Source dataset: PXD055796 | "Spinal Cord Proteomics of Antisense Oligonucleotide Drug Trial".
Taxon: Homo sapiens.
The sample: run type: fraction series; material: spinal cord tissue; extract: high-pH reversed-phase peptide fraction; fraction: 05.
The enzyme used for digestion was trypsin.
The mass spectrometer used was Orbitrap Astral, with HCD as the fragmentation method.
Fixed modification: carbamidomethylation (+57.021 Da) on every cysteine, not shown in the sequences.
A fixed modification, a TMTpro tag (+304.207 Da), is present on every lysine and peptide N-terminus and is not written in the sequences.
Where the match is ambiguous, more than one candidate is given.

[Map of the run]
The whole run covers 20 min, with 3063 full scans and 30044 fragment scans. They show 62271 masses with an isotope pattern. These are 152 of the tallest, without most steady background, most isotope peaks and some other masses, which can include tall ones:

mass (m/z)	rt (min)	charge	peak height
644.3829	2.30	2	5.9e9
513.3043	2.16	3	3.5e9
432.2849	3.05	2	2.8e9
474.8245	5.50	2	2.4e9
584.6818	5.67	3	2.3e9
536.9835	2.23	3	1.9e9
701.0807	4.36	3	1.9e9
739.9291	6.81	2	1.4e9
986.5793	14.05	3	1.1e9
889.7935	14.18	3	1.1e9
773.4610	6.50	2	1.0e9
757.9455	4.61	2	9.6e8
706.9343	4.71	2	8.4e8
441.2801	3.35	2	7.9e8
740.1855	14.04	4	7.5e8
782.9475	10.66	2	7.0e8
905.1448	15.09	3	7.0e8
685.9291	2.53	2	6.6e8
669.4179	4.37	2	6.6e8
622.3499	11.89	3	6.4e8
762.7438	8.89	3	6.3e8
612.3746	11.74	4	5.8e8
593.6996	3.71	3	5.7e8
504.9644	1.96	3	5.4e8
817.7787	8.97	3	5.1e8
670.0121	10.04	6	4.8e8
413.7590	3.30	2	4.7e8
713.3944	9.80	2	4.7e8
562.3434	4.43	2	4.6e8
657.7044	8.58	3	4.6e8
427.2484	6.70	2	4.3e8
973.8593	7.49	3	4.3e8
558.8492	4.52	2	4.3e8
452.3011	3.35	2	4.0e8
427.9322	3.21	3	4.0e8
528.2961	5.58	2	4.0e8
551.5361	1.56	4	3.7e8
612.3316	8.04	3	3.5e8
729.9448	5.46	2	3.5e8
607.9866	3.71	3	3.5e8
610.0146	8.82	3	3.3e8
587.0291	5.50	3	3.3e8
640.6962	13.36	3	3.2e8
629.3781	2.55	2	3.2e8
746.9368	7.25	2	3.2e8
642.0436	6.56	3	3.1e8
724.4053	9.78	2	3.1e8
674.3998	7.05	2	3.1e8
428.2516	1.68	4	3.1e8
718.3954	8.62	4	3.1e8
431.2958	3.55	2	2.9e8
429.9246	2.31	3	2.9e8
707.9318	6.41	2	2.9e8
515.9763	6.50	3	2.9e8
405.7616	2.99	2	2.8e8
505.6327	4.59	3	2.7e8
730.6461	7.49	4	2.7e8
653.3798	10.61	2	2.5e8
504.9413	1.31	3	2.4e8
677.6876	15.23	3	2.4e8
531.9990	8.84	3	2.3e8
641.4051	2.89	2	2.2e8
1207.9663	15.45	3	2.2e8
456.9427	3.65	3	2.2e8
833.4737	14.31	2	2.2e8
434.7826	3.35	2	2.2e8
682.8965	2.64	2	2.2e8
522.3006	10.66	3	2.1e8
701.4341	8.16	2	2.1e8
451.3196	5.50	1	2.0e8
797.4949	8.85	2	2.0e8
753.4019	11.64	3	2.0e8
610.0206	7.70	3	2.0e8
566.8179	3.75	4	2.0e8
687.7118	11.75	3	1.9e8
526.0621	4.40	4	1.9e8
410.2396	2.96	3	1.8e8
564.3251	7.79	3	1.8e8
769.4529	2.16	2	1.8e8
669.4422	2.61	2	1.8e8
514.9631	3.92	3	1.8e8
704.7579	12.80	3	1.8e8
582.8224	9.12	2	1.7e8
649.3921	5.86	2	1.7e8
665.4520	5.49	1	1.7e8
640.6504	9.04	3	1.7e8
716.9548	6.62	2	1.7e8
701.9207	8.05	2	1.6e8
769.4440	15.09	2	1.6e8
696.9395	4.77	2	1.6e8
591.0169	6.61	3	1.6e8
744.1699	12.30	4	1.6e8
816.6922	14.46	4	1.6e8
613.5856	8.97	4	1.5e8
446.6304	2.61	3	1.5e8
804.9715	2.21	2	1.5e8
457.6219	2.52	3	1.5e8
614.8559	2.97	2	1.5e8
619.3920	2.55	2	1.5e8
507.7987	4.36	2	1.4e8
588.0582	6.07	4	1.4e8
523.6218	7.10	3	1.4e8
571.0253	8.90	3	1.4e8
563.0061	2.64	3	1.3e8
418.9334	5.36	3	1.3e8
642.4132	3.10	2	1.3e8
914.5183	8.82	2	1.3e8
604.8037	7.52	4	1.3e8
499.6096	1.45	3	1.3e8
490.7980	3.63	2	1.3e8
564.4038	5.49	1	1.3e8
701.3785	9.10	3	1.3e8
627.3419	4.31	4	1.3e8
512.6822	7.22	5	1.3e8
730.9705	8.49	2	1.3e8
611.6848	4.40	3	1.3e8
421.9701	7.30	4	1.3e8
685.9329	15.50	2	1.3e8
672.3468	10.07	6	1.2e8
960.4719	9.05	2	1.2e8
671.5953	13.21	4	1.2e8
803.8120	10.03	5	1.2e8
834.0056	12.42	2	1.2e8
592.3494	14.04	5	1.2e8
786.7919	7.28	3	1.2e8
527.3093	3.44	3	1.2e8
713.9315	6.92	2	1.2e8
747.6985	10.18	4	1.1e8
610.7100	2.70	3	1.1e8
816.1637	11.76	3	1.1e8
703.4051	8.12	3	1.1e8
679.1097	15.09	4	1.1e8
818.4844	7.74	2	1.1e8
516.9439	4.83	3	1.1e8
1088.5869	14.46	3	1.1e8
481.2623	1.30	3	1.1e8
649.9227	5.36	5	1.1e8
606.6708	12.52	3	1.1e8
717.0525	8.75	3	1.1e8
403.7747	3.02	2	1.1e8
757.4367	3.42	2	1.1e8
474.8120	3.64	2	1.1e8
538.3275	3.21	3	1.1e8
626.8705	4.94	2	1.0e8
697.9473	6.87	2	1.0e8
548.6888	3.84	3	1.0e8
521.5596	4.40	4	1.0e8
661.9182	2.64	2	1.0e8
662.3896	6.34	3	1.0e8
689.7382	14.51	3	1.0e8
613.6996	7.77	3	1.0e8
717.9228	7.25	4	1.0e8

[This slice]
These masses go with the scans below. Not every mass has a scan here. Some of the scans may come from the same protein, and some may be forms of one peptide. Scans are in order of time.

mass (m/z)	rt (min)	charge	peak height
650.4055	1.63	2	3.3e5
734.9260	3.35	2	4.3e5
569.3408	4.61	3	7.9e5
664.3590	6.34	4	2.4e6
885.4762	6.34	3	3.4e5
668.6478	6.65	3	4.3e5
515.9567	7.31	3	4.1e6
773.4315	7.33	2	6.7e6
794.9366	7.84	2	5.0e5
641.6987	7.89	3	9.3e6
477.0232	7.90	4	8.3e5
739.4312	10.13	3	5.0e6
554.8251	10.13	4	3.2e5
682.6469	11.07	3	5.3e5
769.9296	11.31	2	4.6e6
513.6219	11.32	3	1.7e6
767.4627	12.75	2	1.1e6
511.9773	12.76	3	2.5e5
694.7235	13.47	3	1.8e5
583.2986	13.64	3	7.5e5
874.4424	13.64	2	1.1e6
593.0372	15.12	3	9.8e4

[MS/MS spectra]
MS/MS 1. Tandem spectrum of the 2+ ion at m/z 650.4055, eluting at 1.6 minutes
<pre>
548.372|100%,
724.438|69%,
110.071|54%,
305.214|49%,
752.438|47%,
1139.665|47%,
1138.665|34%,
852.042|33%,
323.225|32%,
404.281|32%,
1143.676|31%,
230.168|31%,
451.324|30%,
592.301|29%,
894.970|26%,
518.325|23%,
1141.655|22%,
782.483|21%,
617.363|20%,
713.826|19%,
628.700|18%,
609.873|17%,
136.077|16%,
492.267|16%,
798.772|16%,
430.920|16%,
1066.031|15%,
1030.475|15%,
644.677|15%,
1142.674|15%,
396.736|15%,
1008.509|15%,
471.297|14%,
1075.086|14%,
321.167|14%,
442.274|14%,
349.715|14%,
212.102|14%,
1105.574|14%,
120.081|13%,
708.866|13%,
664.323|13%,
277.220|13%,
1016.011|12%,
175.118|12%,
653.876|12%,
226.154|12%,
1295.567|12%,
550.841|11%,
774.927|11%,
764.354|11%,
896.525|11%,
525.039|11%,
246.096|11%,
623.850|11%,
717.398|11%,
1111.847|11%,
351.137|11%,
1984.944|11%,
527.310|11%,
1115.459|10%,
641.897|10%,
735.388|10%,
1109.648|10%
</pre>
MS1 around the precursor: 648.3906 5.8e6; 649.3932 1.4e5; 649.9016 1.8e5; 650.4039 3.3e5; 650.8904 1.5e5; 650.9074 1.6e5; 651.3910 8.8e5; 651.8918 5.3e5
Interpreted peaks: 451.324: y_1; 548.372: y_2; 782.483: y_4; 896.525: y_6; 404.281: b_1; 518.325: b_3; 752.438: b_5; 724.438: a_5; 641.897: precursor-NH3(2+); 212.102: internal GGP; 110.071: imm H; 305.214: whole tag
Best match: VGGPHPK
Reliability: fairly confident, 85%
Other candidates: other (doubtful, 15%)
Protein: Nectin-1 (NECTIN1, Q15223)

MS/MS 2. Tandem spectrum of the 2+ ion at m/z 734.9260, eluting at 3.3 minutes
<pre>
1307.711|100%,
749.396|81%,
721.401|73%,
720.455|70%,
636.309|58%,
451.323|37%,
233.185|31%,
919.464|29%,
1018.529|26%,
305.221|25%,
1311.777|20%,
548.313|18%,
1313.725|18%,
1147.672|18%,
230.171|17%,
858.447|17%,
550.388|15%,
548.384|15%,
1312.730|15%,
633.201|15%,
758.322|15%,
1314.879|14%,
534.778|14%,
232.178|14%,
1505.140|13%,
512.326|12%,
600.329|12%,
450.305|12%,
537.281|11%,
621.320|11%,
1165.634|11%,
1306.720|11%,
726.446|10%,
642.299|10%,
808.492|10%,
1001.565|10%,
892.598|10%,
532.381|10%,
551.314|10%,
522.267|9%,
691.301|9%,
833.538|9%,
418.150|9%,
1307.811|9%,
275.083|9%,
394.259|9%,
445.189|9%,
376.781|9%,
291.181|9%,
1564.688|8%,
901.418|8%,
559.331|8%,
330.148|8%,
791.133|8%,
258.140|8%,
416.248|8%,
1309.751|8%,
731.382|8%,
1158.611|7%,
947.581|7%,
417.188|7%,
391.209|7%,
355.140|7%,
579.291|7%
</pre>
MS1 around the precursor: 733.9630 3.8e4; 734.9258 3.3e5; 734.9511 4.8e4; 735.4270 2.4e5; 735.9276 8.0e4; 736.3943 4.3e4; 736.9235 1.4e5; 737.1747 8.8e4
Interpreted peaks: 451.323: y_1; 550.388: y_2; 720.455: y_4; 833.538: y_5; 947.581: y_7; 522.267: b_2; 579.291: b_3; 636.309: b_4; 749.396: b_5; 919.464: b_7; 1018.529: b_8; 532.381: y_2-H2O; 731.382: b_5-H2O; 721.401: a_5
Best match: CGGGLP(ox)GVK
Reliability: leaning, 75%
Other candidates: other (doubtful, 25%)
Protein: Brevican core protein (BCAN, Q96GW7), if the peptide is right

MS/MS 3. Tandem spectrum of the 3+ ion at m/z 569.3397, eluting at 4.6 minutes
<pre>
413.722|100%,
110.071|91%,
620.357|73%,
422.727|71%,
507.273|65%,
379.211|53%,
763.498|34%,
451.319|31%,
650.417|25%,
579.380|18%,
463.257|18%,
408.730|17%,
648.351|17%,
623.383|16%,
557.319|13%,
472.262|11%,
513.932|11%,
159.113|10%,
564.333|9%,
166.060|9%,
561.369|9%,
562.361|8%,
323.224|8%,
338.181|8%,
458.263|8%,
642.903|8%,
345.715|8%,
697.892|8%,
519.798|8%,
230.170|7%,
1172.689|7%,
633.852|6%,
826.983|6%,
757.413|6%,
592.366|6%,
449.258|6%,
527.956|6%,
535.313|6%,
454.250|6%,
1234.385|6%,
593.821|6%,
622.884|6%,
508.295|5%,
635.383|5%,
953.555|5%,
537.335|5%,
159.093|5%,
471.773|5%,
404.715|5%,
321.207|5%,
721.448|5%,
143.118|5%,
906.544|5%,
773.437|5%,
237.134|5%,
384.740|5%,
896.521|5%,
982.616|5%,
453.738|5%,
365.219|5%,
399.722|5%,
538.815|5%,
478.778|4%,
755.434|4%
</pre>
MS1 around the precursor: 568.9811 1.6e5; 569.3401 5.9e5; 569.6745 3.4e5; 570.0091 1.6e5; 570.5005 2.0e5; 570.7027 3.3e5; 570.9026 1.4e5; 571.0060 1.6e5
Interpreted peaks: 451.319: y_1; 579.380: y_2; 650.417: y_3; 763.498: y_4; 507.273: b_2; 620.357: b_3; 757.413: b_4; 379.211: b_4(2+); 422.727: b_5(2+); 472.262: b_6(2+); 561.369: y_2-H2O; 535.313: y_7-NH3(2+); 413.722: b_5-H2O(2+); 463.257: b_6-H2O(2+); 519.798: b_7-H2O(2+); 592.366: a_3; 338.181: internal LHS; 110.071: imm H
Best match: SDLHSVLAQK
Reliability: confident, 99%
Protein: Autophagy-related protein 16-1 (ATG16L1, Q676U5)

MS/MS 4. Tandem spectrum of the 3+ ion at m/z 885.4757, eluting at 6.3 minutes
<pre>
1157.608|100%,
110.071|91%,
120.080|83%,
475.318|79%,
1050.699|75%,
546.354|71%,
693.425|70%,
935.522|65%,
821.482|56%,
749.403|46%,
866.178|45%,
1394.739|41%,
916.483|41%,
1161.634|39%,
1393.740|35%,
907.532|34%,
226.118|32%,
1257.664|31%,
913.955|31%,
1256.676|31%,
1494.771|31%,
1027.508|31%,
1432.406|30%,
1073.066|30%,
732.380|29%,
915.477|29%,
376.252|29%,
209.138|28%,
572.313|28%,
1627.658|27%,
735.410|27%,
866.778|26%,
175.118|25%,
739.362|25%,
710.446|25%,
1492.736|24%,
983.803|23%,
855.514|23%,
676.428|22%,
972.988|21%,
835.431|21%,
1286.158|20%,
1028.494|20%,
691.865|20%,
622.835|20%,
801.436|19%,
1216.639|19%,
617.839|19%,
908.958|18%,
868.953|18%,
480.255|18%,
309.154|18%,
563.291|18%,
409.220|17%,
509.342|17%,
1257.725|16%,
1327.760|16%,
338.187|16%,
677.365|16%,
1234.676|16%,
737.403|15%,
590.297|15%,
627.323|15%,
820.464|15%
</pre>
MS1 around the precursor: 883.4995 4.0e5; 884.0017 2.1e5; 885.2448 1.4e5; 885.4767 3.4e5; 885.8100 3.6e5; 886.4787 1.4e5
Interpreted peaks: 175.118: y_1; 338.187: y_2; 409.220: y_3; 480.255: y_4; 801.436: y_7; 915.477: y_8; 1157.608: y_10; 1256.676: y_11; 1393.740: y_12; 1494.771: y_13; 376.252: b_1; 475.318: b_2; 546.354: b_3; 693.425: b_4; 821.482: b_5; 935.522: b_6; 749.403: b_11(2+); 1027.508: y_9-NH3; 908.958: y_16-NH3(2+); 972.988: y_17-NH3(2+); 907.532: a_6; 226.118: internal PQ; 563.291: internal PQTHV; 110.071: imm H; 120.080: imm F; 1394.739: y_12 isotope
Best match: AVAFQNPQTHVIENLHAAAYR
Reliability: confident, 99%
Protein: Cytochrome b-c1 complex subunit 2, mitochondrial (UQCRC2, P22695)

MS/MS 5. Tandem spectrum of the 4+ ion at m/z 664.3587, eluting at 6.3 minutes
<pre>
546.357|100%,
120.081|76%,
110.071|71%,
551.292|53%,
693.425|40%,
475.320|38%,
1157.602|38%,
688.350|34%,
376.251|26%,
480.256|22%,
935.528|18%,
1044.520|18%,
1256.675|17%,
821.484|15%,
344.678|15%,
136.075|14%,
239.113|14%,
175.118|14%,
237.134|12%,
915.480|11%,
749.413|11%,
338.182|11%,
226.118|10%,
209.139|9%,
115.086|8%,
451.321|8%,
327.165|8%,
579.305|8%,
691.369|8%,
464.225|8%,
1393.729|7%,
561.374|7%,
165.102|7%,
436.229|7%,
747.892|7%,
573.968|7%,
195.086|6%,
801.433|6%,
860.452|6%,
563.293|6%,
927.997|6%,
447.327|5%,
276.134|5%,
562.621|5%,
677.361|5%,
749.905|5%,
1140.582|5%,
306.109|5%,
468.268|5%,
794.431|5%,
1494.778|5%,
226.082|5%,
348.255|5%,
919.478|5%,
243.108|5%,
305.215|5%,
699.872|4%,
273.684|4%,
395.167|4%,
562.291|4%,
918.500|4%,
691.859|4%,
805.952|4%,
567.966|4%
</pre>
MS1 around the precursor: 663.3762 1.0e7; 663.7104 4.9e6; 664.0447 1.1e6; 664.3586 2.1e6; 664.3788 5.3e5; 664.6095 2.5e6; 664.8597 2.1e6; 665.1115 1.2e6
The same neutral mass as scan 4, at another charge and at about the same time. Shared peaks include that scan's y_2, y_4, y_7, y_8, y_10, y_11, y_12 and y_13.
Interpreted peaks: 175.118: y_1; 338.182: y_2; 480.256: y_4; 551.292: y_5; 688.350: y_6; 344.678: y_6(2+); 801.433: y_7; 915.480: y_8; 1044.520: y_9; 1157.602: y_10; 579.305: y_10(2+); 1256.675: y_11; 1393.729: y_12; 1494.778: y_13; 747.892: y_13(2+); 860.452: y_15(2+); 573.968: y_15(3+); 376.251: b_1; 475.320: b_2; 546.357: b_3; 693.425: b_4; 821.484: b_5; 935.528: b_6; 699.872: b_10(2+); 749.413: b_11(2+); 805.952: b_12(2+); 1140.582: y_10-NH3; 918.500: b_6-NH3; 691.369: b_10-NH3(2+); 348.255: a_1; 447.327: a_2; 209.139: internal HV-CO; 226.118: internal PQ; 237.134: internal HV; 239.113: internal TH; 243.108: internal QN; 276.134: internal FQ; 327.165: internal PQT; 436.229: internal NLHA; 464.225: internal PQTH; 563.293: internal PQTHV; 110.071: imm H; 120.081: imm F; 136.075: imm Y; 305.215: whole tag
Best match: AVAFQNPQTHVIENLHAAAYR
Reliability: confident, 99%
Protein: Cytochrome b-c1 complex subunit 2, mitochondrial (UQCRC2, P22695)

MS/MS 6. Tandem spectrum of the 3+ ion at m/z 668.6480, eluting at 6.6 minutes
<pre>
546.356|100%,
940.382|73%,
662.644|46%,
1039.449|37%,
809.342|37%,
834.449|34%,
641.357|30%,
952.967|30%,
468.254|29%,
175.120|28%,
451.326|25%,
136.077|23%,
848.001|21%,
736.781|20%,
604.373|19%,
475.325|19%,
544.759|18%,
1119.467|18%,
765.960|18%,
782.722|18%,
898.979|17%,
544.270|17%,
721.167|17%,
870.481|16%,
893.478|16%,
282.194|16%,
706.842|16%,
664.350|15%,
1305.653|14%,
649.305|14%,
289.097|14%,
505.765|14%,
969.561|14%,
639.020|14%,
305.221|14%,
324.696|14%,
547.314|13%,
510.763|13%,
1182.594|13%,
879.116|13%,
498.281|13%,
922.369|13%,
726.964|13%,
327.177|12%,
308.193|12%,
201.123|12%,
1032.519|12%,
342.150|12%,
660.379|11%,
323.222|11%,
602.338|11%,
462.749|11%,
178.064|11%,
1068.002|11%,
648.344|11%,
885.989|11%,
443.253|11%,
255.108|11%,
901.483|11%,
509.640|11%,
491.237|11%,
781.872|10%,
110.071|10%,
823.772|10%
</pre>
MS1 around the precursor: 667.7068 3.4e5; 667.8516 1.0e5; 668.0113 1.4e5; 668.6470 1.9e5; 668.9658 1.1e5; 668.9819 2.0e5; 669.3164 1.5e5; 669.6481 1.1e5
Interpreted peaks: 175.120: y_1; 491.237: y_4; 649.305: y_6; 809.342: y_7; 940.382: y_8; 1039.449: y_9; 475.325: b_2; 546.356: b_3; 834.449: b_5; 922.369: y_8-H2O; 662.644: precursor-H2O(3+); 289.097: internal GAC
Best match: LGACQMVMCGTGMQR
Reliability: confident, 99%
Protein: Phosphatidylinositol 3,4,5-trisphosphate-dependent Rac exchanger 1 protein (PREX1, Q8TCU6)

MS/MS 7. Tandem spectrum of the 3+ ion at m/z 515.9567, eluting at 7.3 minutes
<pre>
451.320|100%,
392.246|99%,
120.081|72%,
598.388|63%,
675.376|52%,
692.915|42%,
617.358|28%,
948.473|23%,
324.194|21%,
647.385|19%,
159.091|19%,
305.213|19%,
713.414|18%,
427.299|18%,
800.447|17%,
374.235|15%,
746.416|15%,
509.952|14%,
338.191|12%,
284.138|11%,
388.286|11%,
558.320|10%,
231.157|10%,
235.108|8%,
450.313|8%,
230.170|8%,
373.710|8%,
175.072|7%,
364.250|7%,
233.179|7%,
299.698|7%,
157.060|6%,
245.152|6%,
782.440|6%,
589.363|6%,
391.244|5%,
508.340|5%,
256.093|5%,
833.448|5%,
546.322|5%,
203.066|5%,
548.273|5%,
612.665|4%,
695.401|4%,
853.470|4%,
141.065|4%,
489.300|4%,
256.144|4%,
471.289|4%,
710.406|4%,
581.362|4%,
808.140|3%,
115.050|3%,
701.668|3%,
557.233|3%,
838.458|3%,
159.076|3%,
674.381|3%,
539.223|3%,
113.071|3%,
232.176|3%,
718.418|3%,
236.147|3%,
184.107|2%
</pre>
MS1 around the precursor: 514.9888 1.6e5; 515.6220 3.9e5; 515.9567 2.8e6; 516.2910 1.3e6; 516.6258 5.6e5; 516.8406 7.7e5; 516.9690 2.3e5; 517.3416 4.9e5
Interpreted peaks: 451.320: y_1; 598.388: y_2; 299.698: y_2(2+); 713.414: y_3; 800.447: y_4; 392.246: b_1; 489.300: b_2; 675.376: b_3; 746.416: b_4; 833.448: b_5; 948.473: b_6; 581.362: y_2-NH3; 695.401: y_3-H2O; 782.440: y_4-H2O; 853.470: y_5-H2O; 471.289: b_2-H2O; 364.250: a_1; 647.385: a_3; 718.418: a_4; 509.952: precursor-H2O(3+); 141.065: internal AS-H2O; 159.076: internal AS; 175.072: internal SD-CO; 203.066: internal SD; 256.144: internal PW-CO; 284.138: internal PW; 557.233: internal PWASD; 120.081: imm F; 159.091: imm W; 305.213: whole tag
Best match: SPWASDFK
Reliability: confident, 99%
Protein: Microtubule-associated protein 1A (MAP1A, P78559)

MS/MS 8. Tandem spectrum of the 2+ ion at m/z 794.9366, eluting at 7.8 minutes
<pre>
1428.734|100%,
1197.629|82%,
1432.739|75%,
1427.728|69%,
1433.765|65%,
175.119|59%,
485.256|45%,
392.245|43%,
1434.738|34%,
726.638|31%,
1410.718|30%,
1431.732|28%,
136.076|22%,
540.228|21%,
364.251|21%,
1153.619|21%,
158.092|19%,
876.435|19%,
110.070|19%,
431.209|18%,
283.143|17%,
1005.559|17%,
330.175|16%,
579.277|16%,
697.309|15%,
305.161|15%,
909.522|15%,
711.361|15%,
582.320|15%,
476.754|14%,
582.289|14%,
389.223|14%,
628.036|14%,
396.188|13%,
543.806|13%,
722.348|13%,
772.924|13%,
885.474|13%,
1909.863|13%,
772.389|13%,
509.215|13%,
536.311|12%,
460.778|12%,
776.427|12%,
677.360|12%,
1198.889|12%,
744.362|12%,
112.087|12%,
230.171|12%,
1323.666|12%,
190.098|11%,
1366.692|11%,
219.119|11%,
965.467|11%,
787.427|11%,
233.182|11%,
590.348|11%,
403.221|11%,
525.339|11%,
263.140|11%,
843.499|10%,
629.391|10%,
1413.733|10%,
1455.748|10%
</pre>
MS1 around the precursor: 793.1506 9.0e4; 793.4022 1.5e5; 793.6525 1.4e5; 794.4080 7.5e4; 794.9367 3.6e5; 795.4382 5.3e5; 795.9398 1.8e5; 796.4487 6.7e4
Interpreted peaks: 175.119: y_1; 485.256: y_3; 885.474: y_7; 1197.629: y_10; 392.245: b_1; 590.348: b_3; 1005.559: b_7; 158.092: y_1-NH3; 305.161: y_2-NH3; 787.427: b_5-H2O; 364.251: a_1; 112.087: imm R-NH3; 136.076: imm Y
Best match: SPTNTISVYFR
Reliability: confident, 99%
Protein: Seizure 6-like protein (SEZ6L, Q9BYH1)

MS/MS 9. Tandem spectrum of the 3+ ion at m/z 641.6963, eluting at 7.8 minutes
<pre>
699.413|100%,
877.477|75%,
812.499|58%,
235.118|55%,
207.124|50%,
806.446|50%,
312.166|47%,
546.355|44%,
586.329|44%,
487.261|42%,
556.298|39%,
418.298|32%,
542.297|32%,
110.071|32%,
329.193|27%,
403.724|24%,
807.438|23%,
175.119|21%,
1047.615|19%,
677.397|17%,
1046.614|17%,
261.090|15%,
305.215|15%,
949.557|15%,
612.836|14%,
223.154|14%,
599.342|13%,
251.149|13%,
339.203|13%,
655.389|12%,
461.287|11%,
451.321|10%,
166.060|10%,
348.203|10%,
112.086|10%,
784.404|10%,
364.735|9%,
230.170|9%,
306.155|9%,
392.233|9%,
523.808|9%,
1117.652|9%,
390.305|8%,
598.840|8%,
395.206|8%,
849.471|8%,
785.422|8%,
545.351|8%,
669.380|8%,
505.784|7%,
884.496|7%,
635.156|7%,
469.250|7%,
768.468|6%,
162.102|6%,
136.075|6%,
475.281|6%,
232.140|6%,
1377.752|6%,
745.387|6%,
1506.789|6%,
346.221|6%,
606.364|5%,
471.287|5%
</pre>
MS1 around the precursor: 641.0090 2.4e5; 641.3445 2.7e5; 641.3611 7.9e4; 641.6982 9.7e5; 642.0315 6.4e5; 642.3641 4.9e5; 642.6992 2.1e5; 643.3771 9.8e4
Interpreted peaks: 175.119: y_1; 232.140: y_2; 329.193: y_3; 487.261: y_5; 586.329: y_6; 699.413: y_7; 812.499: y_8; 949.557: y_9; 475.281: y_9(2+); 1046.614: y_10; 523.808: y_10(2+); 1117.652: y_11; 418.298: b_1; 546.355: b_2; 677.397: b_3; 806.446: b_4; 877.477: b_5; 556.298: b_7(2+); 612.836: b_8(2+); 669.380: b_9(2+); 312.166: y_3-NH3; 469.250: y_5-H2O; 390.305: a_1; 207.124: internal PH-CO; 223.154: internal HI-CO; 235.118: internal PH; 251.149: internal HI; 261.090: internal ME; 306.155: internal APH; 348.203: internal PHI; 461.287: internal PHII; 110.071: imm H; 112.086: imm R-NH3; 305.215: whole tag; 1047.615: y_10 isotope
Best match: LQMEAPHIIVGTPGR
Reliability: confident, 99%
Protein: Eukaryotic initiation factor 4A-I (EIF4A1, P60842)

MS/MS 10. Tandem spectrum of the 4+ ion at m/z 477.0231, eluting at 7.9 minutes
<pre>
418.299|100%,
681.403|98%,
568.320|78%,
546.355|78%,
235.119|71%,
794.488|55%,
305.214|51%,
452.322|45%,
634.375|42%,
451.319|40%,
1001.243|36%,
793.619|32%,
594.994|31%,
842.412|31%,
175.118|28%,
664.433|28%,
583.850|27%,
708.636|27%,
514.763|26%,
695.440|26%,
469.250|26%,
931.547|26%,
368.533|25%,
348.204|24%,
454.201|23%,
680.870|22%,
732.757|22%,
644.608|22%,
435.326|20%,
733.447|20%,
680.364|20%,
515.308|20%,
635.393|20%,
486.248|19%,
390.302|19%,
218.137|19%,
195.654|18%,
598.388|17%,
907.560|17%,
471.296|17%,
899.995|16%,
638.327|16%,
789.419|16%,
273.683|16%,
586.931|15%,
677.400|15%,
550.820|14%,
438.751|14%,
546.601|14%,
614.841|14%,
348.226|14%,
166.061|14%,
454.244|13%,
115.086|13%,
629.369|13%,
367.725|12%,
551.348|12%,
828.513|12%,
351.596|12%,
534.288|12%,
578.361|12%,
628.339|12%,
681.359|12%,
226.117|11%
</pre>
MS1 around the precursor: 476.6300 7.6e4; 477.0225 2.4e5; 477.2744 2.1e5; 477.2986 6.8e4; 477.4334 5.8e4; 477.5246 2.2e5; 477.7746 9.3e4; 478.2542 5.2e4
Relative to scan 9, the neutral mass is about 18.00 Da lighter. Recurring here: that scan's b_1, b_2, b_3 and y_1. Moved by the same mass: scan 9's y_5 to 469.250, y_6 to 568.320, y_7 to 681.403, y_8 to 794.488, y_9 to 931.547.
Interpreted peaks: 175.118: y_1; 469.250: y_5; 568.320: y_6; 681.403: y_7; 794.488: y_8; 931.547: y_9; 614.841: y_12(2+); 680.364: y_13(2+); 418.299: b_1; 546.355: b_2; 677.400: b_3; 789.419: b_4-NH3; 390.302: a_1; 348.204: internal PHI; 305.214: whole tag; 680.870: y_13(2+) isotope
Best match: LQMEAPHIIVGT(-h2o)PGR
Reliability: fairly confident, 85%
Other candidates: other (doubtful, 15%)
Protein: Eukaryotic initiation factor 4A-I (EIF4A1, P60842)

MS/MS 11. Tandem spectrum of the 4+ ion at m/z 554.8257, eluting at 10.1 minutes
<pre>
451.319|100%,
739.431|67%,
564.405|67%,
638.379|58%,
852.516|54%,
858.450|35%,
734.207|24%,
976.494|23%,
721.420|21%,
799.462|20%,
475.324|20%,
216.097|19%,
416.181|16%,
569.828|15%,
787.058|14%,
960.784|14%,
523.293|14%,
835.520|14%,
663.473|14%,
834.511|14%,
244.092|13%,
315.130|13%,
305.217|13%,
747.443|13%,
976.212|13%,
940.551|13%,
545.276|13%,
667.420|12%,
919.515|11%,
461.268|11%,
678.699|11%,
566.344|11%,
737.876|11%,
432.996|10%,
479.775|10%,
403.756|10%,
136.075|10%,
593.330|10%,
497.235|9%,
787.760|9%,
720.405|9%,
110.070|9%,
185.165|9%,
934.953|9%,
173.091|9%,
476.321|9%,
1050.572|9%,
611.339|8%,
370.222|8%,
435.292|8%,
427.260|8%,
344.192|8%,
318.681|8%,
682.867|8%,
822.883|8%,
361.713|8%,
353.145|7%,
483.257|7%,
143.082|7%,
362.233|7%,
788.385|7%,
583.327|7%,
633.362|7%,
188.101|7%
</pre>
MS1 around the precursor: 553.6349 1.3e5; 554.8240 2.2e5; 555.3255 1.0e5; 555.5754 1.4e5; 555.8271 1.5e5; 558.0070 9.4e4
Interpreted peaks: 451.319: y_1; 564.405: y_2; 663.473: y_3; 835.520: y_5; 362.233: b_1; 475.324: b_2; 638.379: b_3; 739.431: b_4; 852.516: b_5; 566.344: y_9-H2O(2+); 919.515: y_15-NH3(2+); 721.420: b_4-H2O; 834.511: b_5-H2O; 1050.572: b_7-NH3; 143.082: internal AA; 173.091: internal AT; 188.101: internal SQ-CO; 216.097: internal SQ; 244.092: internal AGD; 315.130: internal AAGD; 136.075: imm Y; 305.217: whole tag
Best match: GIYTISQATAAGDVIK
Reliability: confident, 99%
Protein: Cytochrome b-c1 complex subunit 2, mitochondrial (UQCRC2, P22695)

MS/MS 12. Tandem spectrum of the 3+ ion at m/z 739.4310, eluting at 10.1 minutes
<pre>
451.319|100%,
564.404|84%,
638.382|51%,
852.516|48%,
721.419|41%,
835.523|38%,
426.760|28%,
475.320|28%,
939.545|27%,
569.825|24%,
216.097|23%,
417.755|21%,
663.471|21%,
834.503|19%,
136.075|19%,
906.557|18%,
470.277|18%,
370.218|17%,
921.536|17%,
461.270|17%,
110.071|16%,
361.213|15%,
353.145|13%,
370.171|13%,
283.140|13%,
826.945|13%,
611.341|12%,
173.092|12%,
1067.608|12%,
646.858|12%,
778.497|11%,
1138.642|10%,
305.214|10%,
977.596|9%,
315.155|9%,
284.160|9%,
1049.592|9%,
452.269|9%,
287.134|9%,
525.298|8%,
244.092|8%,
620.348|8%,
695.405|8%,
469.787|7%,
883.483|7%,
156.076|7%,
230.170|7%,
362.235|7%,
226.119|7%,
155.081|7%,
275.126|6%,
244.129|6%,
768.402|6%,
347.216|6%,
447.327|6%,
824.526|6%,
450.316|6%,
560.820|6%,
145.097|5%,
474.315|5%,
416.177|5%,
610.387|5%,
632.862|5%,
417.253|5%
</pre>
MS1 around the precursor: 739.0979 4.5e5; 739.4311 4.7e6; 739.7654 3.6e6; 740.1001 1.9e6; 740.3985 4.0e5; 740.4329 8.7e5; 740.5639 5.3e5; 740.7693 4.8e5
Same neutral mass as scan 11, in a different charge state and at about the same time. Shared peaks include that scan's b_1, b_2, b_3, b_5, y_1, y_2, y_3 and y_5.
Interpreted peaks: 451.319: y_1; 564.404: y_2; 663.471: y_3; 778.497: y_4; 835.523: y_5; 906.557: y_6; 977.596: y_7; 362.235: b_1; 475.320: b_2; 638.382: b_3; 852.516: b_5; 939.545: b_6; 1067.608: b_7; 1138.642: b_8; 721.419: b_4-H2O; 834.503: b_5-H2O; 921.536: b_6-H2O; 1049.592: b_7-H2O; 447.327: a_2; 610.387: a_3; 145.097: internal AT-CO; 155.081: internal AT-H2O; 173.092: internal AT; 216.097: internal SQ; 226.119: internal ATA-H2O; 244.092: internal AGD; 244.129: internal ATA; 287.134: internal SQA; 136.075: imm Y; 305.214: whole tag
Best match: GIYTISQATAAGDVIK
Reliability: confident, 99%
Protein: Cytochrome b-c1 complex subunit 2, mitochondrial (UQCRC2, P22695)

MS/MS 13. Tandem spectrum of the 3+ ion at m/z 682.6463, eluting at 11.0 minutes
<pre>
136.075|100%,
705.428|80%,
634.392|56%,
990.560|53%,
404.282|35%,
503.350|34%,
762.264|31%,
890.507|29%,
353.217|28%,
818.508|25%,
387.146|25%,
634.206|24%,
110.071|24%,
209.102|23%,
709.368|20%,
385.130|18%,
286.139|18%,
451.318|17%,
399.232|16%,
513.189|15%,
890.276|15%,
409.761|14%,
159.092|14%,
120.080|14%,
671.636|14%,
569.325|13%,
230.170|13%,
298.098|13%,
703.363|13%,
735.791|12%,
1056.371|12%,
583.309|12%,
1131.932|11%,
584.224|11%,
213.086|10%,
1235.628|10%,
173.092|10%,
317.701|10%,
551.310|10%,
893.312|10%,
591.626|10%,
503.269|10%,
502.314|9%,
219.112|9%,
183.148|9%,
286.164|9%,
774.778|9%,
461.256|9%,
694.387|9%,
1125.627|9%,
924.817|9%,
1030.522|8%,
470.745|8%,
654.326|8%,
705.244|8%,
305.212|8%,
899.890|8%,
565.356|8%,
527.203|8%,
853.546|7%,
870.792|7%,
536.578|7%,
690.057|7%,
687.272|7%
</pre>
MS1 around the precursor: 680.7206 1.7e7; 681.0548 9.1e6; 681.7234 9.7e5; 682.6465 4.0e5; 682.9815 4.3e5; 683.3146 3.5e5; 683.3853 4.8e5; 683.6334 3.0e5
Interpreted peaks: 387.146: y_3; 634.206: y_5; 705.244: y_6; 762.264: y_7; 893.312: y_8; 1056.371: y_9; 404.282: b_1; 503.350: b_2; 634.392: b_3; 705.428: b_4; 818.508: b_5; 990.560: b_7; 209.102: internal HA; 286.139: internal LGD; 298.098: internal CH; 385.130: internal SCH; 110.071: imm H; 136.075: imm Y; 305.212: whole tag
Best match: VVMALGDYMGASCHAC
Reliability: confident, 99%
Protein: Eukaryotic initiation factor 4A-I (EIF4A1, P60842)

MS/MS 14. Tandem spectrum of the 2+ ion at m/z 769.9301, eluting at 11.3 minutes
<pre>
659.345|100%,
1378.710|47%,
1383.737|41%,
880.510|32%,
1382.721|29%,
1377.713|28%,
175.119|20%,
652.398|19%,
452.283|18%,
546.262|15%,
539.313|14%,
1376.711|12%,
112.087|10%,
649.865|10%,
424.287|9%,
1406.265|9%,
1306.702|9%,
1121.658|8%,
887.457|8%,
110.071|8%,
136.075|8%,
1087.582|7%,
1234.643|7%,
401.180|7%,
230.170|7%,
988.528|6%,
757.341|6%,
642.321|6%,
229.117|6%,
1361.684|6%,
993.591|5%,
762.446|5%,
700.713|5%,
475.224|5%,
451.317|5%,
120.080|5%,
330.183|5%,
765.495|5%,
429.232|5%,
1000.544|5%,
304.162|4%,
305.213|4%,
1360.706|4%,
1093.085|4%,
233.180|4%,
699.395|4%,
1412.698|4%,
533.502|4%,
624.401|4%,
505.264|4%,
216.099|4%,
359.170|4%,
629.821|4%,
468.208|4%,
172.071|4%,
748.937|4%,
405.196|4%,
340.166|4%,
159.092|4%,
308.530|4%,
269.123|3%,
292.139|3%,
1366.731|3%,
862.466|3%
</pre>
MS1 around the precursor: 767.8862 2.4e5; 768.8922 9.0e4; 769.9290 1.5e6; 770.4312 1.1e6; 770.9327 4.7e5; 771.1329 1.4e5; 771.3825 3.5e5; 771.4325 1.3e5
Interpreted peaks: 175.119: y_1; 304.162: y_2; 475.224: y_4; 546.262: y_5; 659.345: y_6; 330.183: y_6(2+); 887.457: y_8; 1000.544: y_9; 1087.582: y_10; 452.283: b_1; 539.313: b_2; 652.398: b_3; 765.495: b_4; 880.510: b_5; 993.591: b_6; 1121.658: b_8; 401.180: y_3-NH3; 642.321: y_6-NH3; 757.341: y_7-NH3; 424.287: a_1; 624.401: a_3; 172.071: internal GN; 229.117: internal ID; 429.232: internal SLID; 112.087: imm R-NH3; 120.080: imm F; 305.213: whole tag
Best match: FSLIDLAGNER
Reliability: confident, 99%
Protein: Kinesin-like protein KIF2A (KIF2A, O00139)

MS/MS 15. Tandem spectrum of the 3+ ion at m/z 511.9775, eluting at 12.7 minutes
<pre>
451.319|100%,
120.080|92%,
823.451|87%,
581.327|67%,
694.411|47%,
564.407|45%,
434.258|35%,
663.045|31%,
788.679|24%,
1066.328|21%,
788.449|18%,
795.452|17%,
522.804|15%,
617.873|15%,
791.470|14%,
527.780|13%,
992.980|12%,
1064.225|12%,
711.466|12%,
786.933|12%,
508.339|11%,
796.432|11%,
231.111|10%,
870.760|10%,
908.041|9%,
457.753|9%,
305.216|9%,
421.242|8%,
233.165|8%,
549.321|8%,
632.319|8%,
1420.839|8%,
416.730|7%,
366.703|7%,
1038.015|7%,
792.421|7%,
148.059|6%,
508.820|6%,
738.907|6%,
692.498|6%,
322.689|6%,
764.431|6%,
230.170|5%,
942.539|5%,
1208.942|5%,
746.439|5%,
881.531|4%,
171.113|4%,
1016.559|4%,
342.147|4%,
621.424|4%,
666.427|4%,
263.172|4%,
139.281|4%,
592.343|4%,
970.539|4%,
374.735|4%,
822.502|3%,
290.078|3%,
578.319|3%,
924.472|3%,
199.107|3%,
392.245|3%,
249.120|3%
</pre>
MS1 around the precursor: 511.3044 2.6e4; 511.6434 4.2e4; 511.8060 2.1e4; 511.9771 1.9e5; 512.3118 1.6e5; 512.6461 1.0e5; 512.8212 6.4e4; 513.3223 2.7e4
Interpreted peaks: 451.319: y_1; 564.407: y_2; 711.466: y_3; 434.258: b_1; 581.327: b_2; 694.411: b_3; 823.451: b_4; 970.539: b_5; 822.502: y_4-H2O; 666.427: a_3; 120.080: imm F; 305.216: whole tag
Best match: EFIEFLK
Reliability: confident, 98%
Protein: Rab5 GDP/GTP exchange factor (RABGEF1, Q9UJ41)

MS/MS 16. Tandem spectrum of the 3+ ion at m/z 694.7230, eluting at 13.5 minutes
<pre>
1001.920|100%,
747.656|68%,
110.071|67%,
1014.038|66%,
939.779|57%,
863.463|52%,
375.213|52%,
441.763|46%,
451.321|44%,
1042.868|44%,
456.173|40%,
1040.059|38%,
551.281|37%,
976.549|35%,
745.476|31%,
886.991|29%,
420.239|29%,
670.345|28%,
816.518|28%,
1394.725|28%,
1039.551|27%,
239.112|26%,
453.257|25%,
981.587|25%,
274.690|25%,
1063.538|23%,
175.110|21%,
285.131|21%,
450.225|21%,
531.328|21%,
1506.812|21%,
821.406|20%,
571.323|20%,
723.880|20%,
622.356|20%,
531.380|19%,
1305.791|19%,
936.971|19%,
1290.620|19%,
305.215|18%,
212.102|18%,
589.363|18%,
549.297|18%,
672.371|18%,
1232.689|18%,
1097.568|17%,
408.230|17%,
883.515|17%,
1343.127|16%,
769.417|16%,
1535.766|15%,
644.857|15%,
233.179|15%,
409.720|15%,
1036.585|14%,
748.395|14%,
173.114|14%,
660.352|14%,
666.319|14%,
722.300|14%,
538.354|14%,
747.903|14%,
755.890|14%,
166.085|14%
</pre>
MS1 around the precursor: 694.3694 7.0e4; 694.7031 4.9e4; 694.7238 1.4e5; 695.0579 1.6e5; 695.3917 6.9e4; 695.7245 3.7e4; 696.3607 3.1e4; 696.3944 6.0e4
Interpreted peaks: 451.321: y_1; 420.239: b_1; 551.281: b_2; 863.463: b_5; 976.549: b_6; 622.356: a_3; 110.071: imm H; 305.215: whole tag
Best match: DMVVNLFHELEK
Reliability: fairly confident, 90%
Protein: Tuftelin-interacting protein 11 (TFIP11, Q9UBB9)

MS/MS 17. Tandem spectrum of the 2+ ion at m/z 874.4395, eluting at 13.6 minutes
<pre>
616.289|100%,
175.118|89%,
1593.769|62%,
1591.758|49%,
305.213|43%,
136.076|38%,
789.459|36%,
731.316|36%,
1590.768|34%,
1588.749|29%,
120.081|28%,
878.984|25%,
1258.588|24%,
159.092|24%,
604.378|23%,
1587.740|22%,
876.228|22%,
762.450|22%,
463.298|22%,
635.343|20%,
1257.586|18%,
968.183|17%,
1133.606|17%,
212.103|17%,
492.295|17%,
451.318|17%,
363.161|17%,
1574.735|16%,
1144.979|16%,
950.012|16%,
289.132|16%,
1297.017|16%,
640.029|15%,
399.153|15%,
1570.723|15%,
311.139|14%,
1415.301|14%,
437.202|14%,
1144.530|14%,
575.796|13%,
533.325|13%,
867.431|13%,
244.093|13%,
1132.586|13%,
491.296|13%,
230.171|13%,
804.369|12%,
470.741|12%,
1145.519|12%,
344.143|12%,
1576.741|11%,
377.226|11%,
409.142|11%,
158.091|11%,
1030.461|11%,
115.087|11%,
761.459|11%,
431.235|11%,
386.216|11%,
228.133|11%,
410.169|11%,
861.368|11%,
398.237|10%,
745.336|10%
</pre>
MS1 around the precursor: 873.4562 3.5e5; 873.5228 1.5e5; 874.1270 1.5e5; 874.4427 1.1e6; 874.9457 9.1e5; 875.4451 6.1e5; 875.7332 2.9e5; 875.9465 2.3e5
Interpreted peaks: 175.118: y_1; 616.289: y_4; 731.316: y_5; 1030.461: y_8; 1257.586: y_11; 491.296: b_1; 604.378: b_2; 789.459: b_5; 1132.586: b_8; 158.091: y_1-NH3; 289.132: y_2-NH3; 463.298: a_1; 761.459: a_5; 228.133: internal LGG; 344.143: internal VED; 120.081: imm F; 136.076: imm Y; 159.092: imm W; 305.213: whole tag; 1258.588: y_11 isotope
Best match: WLGGAVEDYFMR
Reliability: confident, 98%
Protein: Pre-rRNA-processing protein TSR2 homolog (TSR2, Q969E8)

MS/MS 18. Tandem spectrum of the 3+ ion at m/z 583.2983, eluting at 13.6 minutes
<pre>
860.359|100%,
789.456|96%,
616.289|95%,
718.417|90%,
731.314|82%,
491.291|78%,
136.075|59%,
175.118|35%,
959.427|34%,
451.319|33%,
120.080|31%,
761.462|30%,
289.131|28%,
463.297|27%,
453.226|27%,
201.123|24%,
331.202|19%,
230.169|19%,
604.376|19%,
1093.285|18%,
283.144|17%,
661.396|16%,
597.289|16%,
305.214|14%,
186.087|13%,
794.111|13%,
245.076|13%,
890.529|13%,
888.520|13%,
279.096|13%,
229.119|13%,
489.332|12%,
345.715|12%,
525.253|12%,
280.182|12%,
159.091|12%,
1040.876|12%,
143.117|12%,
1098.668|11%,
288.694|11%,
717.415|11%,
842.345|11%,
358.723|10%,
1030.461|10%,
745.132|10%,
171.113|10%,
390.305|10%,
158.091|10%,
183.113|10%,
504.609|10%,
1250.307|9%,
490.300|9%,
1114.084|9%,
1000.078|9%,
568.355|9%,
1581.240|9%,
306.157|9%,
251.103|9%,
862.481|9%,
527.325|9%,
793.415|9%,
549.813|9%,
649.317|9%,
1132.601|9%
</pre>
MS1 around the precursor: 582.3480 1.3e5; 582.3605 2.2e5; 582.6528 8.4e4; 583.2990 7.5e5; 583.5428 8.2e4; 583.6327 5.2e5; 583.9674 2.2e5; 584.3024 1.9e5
The same neutral mass as scan 17, at another charge and at about the same time. Shared peaks include scan 17's b_1, b_2, b_5, y_1, y_4, y_5 and y_8.
Interpreted peaks: 175.118: y_1; 306.157: y_2; 453.226: y_3; 616.289: y_4; 731.314: y_5; 860.359: y_6; 959.427: y_7; 1030.461: y_8; 491.291: b_1; 604.376: b_2; 661.396: b_3; 718.417: b_4; 789.456: b_5; 888.520: b_6; 158.091: y_1-NH3; 289.131: y_2-NH3; 842.345: y_6-H2O; 463.297: a_1; 761.462: a_5; 143.117: internal LG-CO; 171.113: internal LG; 186.087: internal GGA; 201.123: internal VE-CO; 229.119: internal VE; 245.076: internal ED; 251.103: internal DY-CO; 279.096: internal DY; 120.080: imm F; 136.075: imm Y; 159.091: imm W; 305.214: whole tag
Best match: WLGGAVEDYFMR
Reliability: confident, 99%
Protein: Pre-rRNA-processing protein TSR2 homolog (TSR2, Q969E8)

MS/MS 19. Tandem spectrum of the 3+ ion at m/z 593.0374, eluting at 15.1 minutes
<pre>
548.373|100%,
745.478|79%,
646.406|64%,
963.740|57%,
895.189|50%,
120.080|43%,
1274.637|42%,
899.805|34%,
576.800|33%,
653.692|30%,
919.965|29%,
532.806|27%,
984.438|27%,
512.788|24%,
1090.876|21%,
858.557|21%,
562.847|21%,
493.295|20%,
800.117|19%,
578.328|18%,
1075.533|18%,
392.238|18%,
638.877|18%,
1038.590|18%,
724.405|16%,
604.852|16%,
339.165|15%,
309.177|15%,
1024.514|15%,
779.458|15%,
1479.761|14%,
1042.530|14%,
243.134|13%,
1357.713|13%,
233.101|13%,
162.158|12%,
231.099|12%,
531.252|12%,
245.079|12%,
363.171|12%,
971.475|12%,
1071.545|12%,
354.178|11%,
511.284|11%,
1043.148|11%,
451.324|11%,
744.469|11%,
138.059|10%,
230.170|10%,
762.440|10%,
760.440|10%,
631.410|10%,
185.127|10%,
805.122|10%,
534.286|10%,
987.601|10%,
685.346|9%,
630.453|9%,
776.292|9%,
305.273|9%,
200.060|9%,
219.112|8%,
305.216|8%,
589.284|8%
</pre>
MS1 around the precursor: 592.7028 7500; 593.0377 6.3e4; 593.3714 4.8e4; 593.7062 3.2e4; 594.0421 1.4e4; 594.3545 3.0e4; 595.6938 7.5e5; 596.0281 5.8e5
Interpreted peaks: 451.324: y_1; 548.373: y_2; 646.406: b_3; 745.478: b_4; 858.557: b_5; 987.601: b_6; 305.216: whole tag
Best match: ILDVLEEIPK
Reliability: confident, 99%
Protein: NADH dehydrogenase [ubiquinone] 1 alpha subcomplex subunit 5 (NDUFA5, Q16718)

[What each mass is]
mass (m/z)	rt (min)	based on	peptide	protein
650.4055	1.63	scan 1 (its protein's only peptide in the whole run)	VGGPHPK	NECTIN1 (rests on one peptide)
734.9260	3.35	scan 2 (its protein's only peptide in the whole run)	CGGGLP(ox)GVK (uncertain)	BCAN, if the peptide is right (rests on one peptide)
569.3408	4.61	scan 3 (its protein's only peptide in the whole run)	SDLHSVLAQK	ATG16L1 (rests on one peptide)
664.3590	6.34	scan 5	AVAFQNPQTHVIENLHAAAYR	UQCRC2
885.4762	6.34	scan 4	AVAFQNPQTHVIENLHAAAYR	UQCRC2
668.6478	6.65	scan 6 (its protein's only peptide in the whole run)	LGACQMVMCGTGMQR	PREX1 (rests on one peptide)
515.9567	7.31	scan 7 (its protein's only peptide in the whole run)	SPWASDFK	MAP1A (rests on one peptide)
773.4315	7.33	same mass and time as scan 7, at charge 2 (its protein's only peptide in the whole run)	SPWASDFK	MAP1A (rests on one peptide)
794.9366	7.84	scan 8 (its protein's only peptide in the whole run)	SPTNTISVYFR	SEZ6L (rests on one peptide)
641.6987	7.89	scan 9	LQMEAPHIIVGTPGR	EIF4A1
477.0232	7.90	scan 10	LQMEAPHIIVGT(-h2o)PGR	EIF4A1
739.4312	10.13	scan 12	GIYTISQATAAGDVIK	UQCRC2
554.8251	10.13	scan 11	GIYTISQATAAGDVIK	UQCRC2
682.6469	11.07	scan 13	VVMALGDYMGASCHAC	EIF4A1
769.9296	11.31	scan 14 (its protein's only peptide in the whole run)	FSLIDLAGNER	KIF2A (rests on one peptide)
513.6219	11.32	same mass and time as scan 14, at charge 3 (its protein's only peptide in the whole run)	FSLIDLAGNER	KIF2A (rests on one peptide)
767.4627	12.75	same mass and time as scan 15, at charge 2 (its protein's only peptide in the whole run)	EFIEFLK	RABGEF1 (rests on one peptide)
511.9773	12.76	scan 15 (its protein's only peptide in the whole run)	EFIEFLK	RABGEF1 (rests on one peptide)
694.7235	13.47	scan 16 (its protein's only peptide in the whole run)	DMVVNLFHELEK	TFIP11 (rests on one peptide)
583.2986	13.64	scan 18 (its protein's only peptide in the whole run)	WLGGAVEDYFMR	TSR2 (rests on one peptide)
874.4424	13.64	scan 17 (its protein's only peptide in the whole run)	WLGGAVEDYFMR	TSR2 (rests on one peptide)
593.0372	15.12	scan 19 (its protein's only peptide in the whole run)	ILDVLEEIPK	NDUFA5 (rests on one peptide)

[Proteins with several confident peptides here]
- Scans 4, 5, 11 and 12: 2 peptides of Cytochrome b-c1 complex subunit 2, mitochondrial (UQCRC2, P22695). These scans cover residues 163-183 and 337-352 of its 453 residues.
- Scans 9, 10 and 13: 2 peptides of Eukaryotic initiation factor 4A-I (EIF4A1, P60842). These scans cover residues 119-134 and 147-161 of its 406 residues.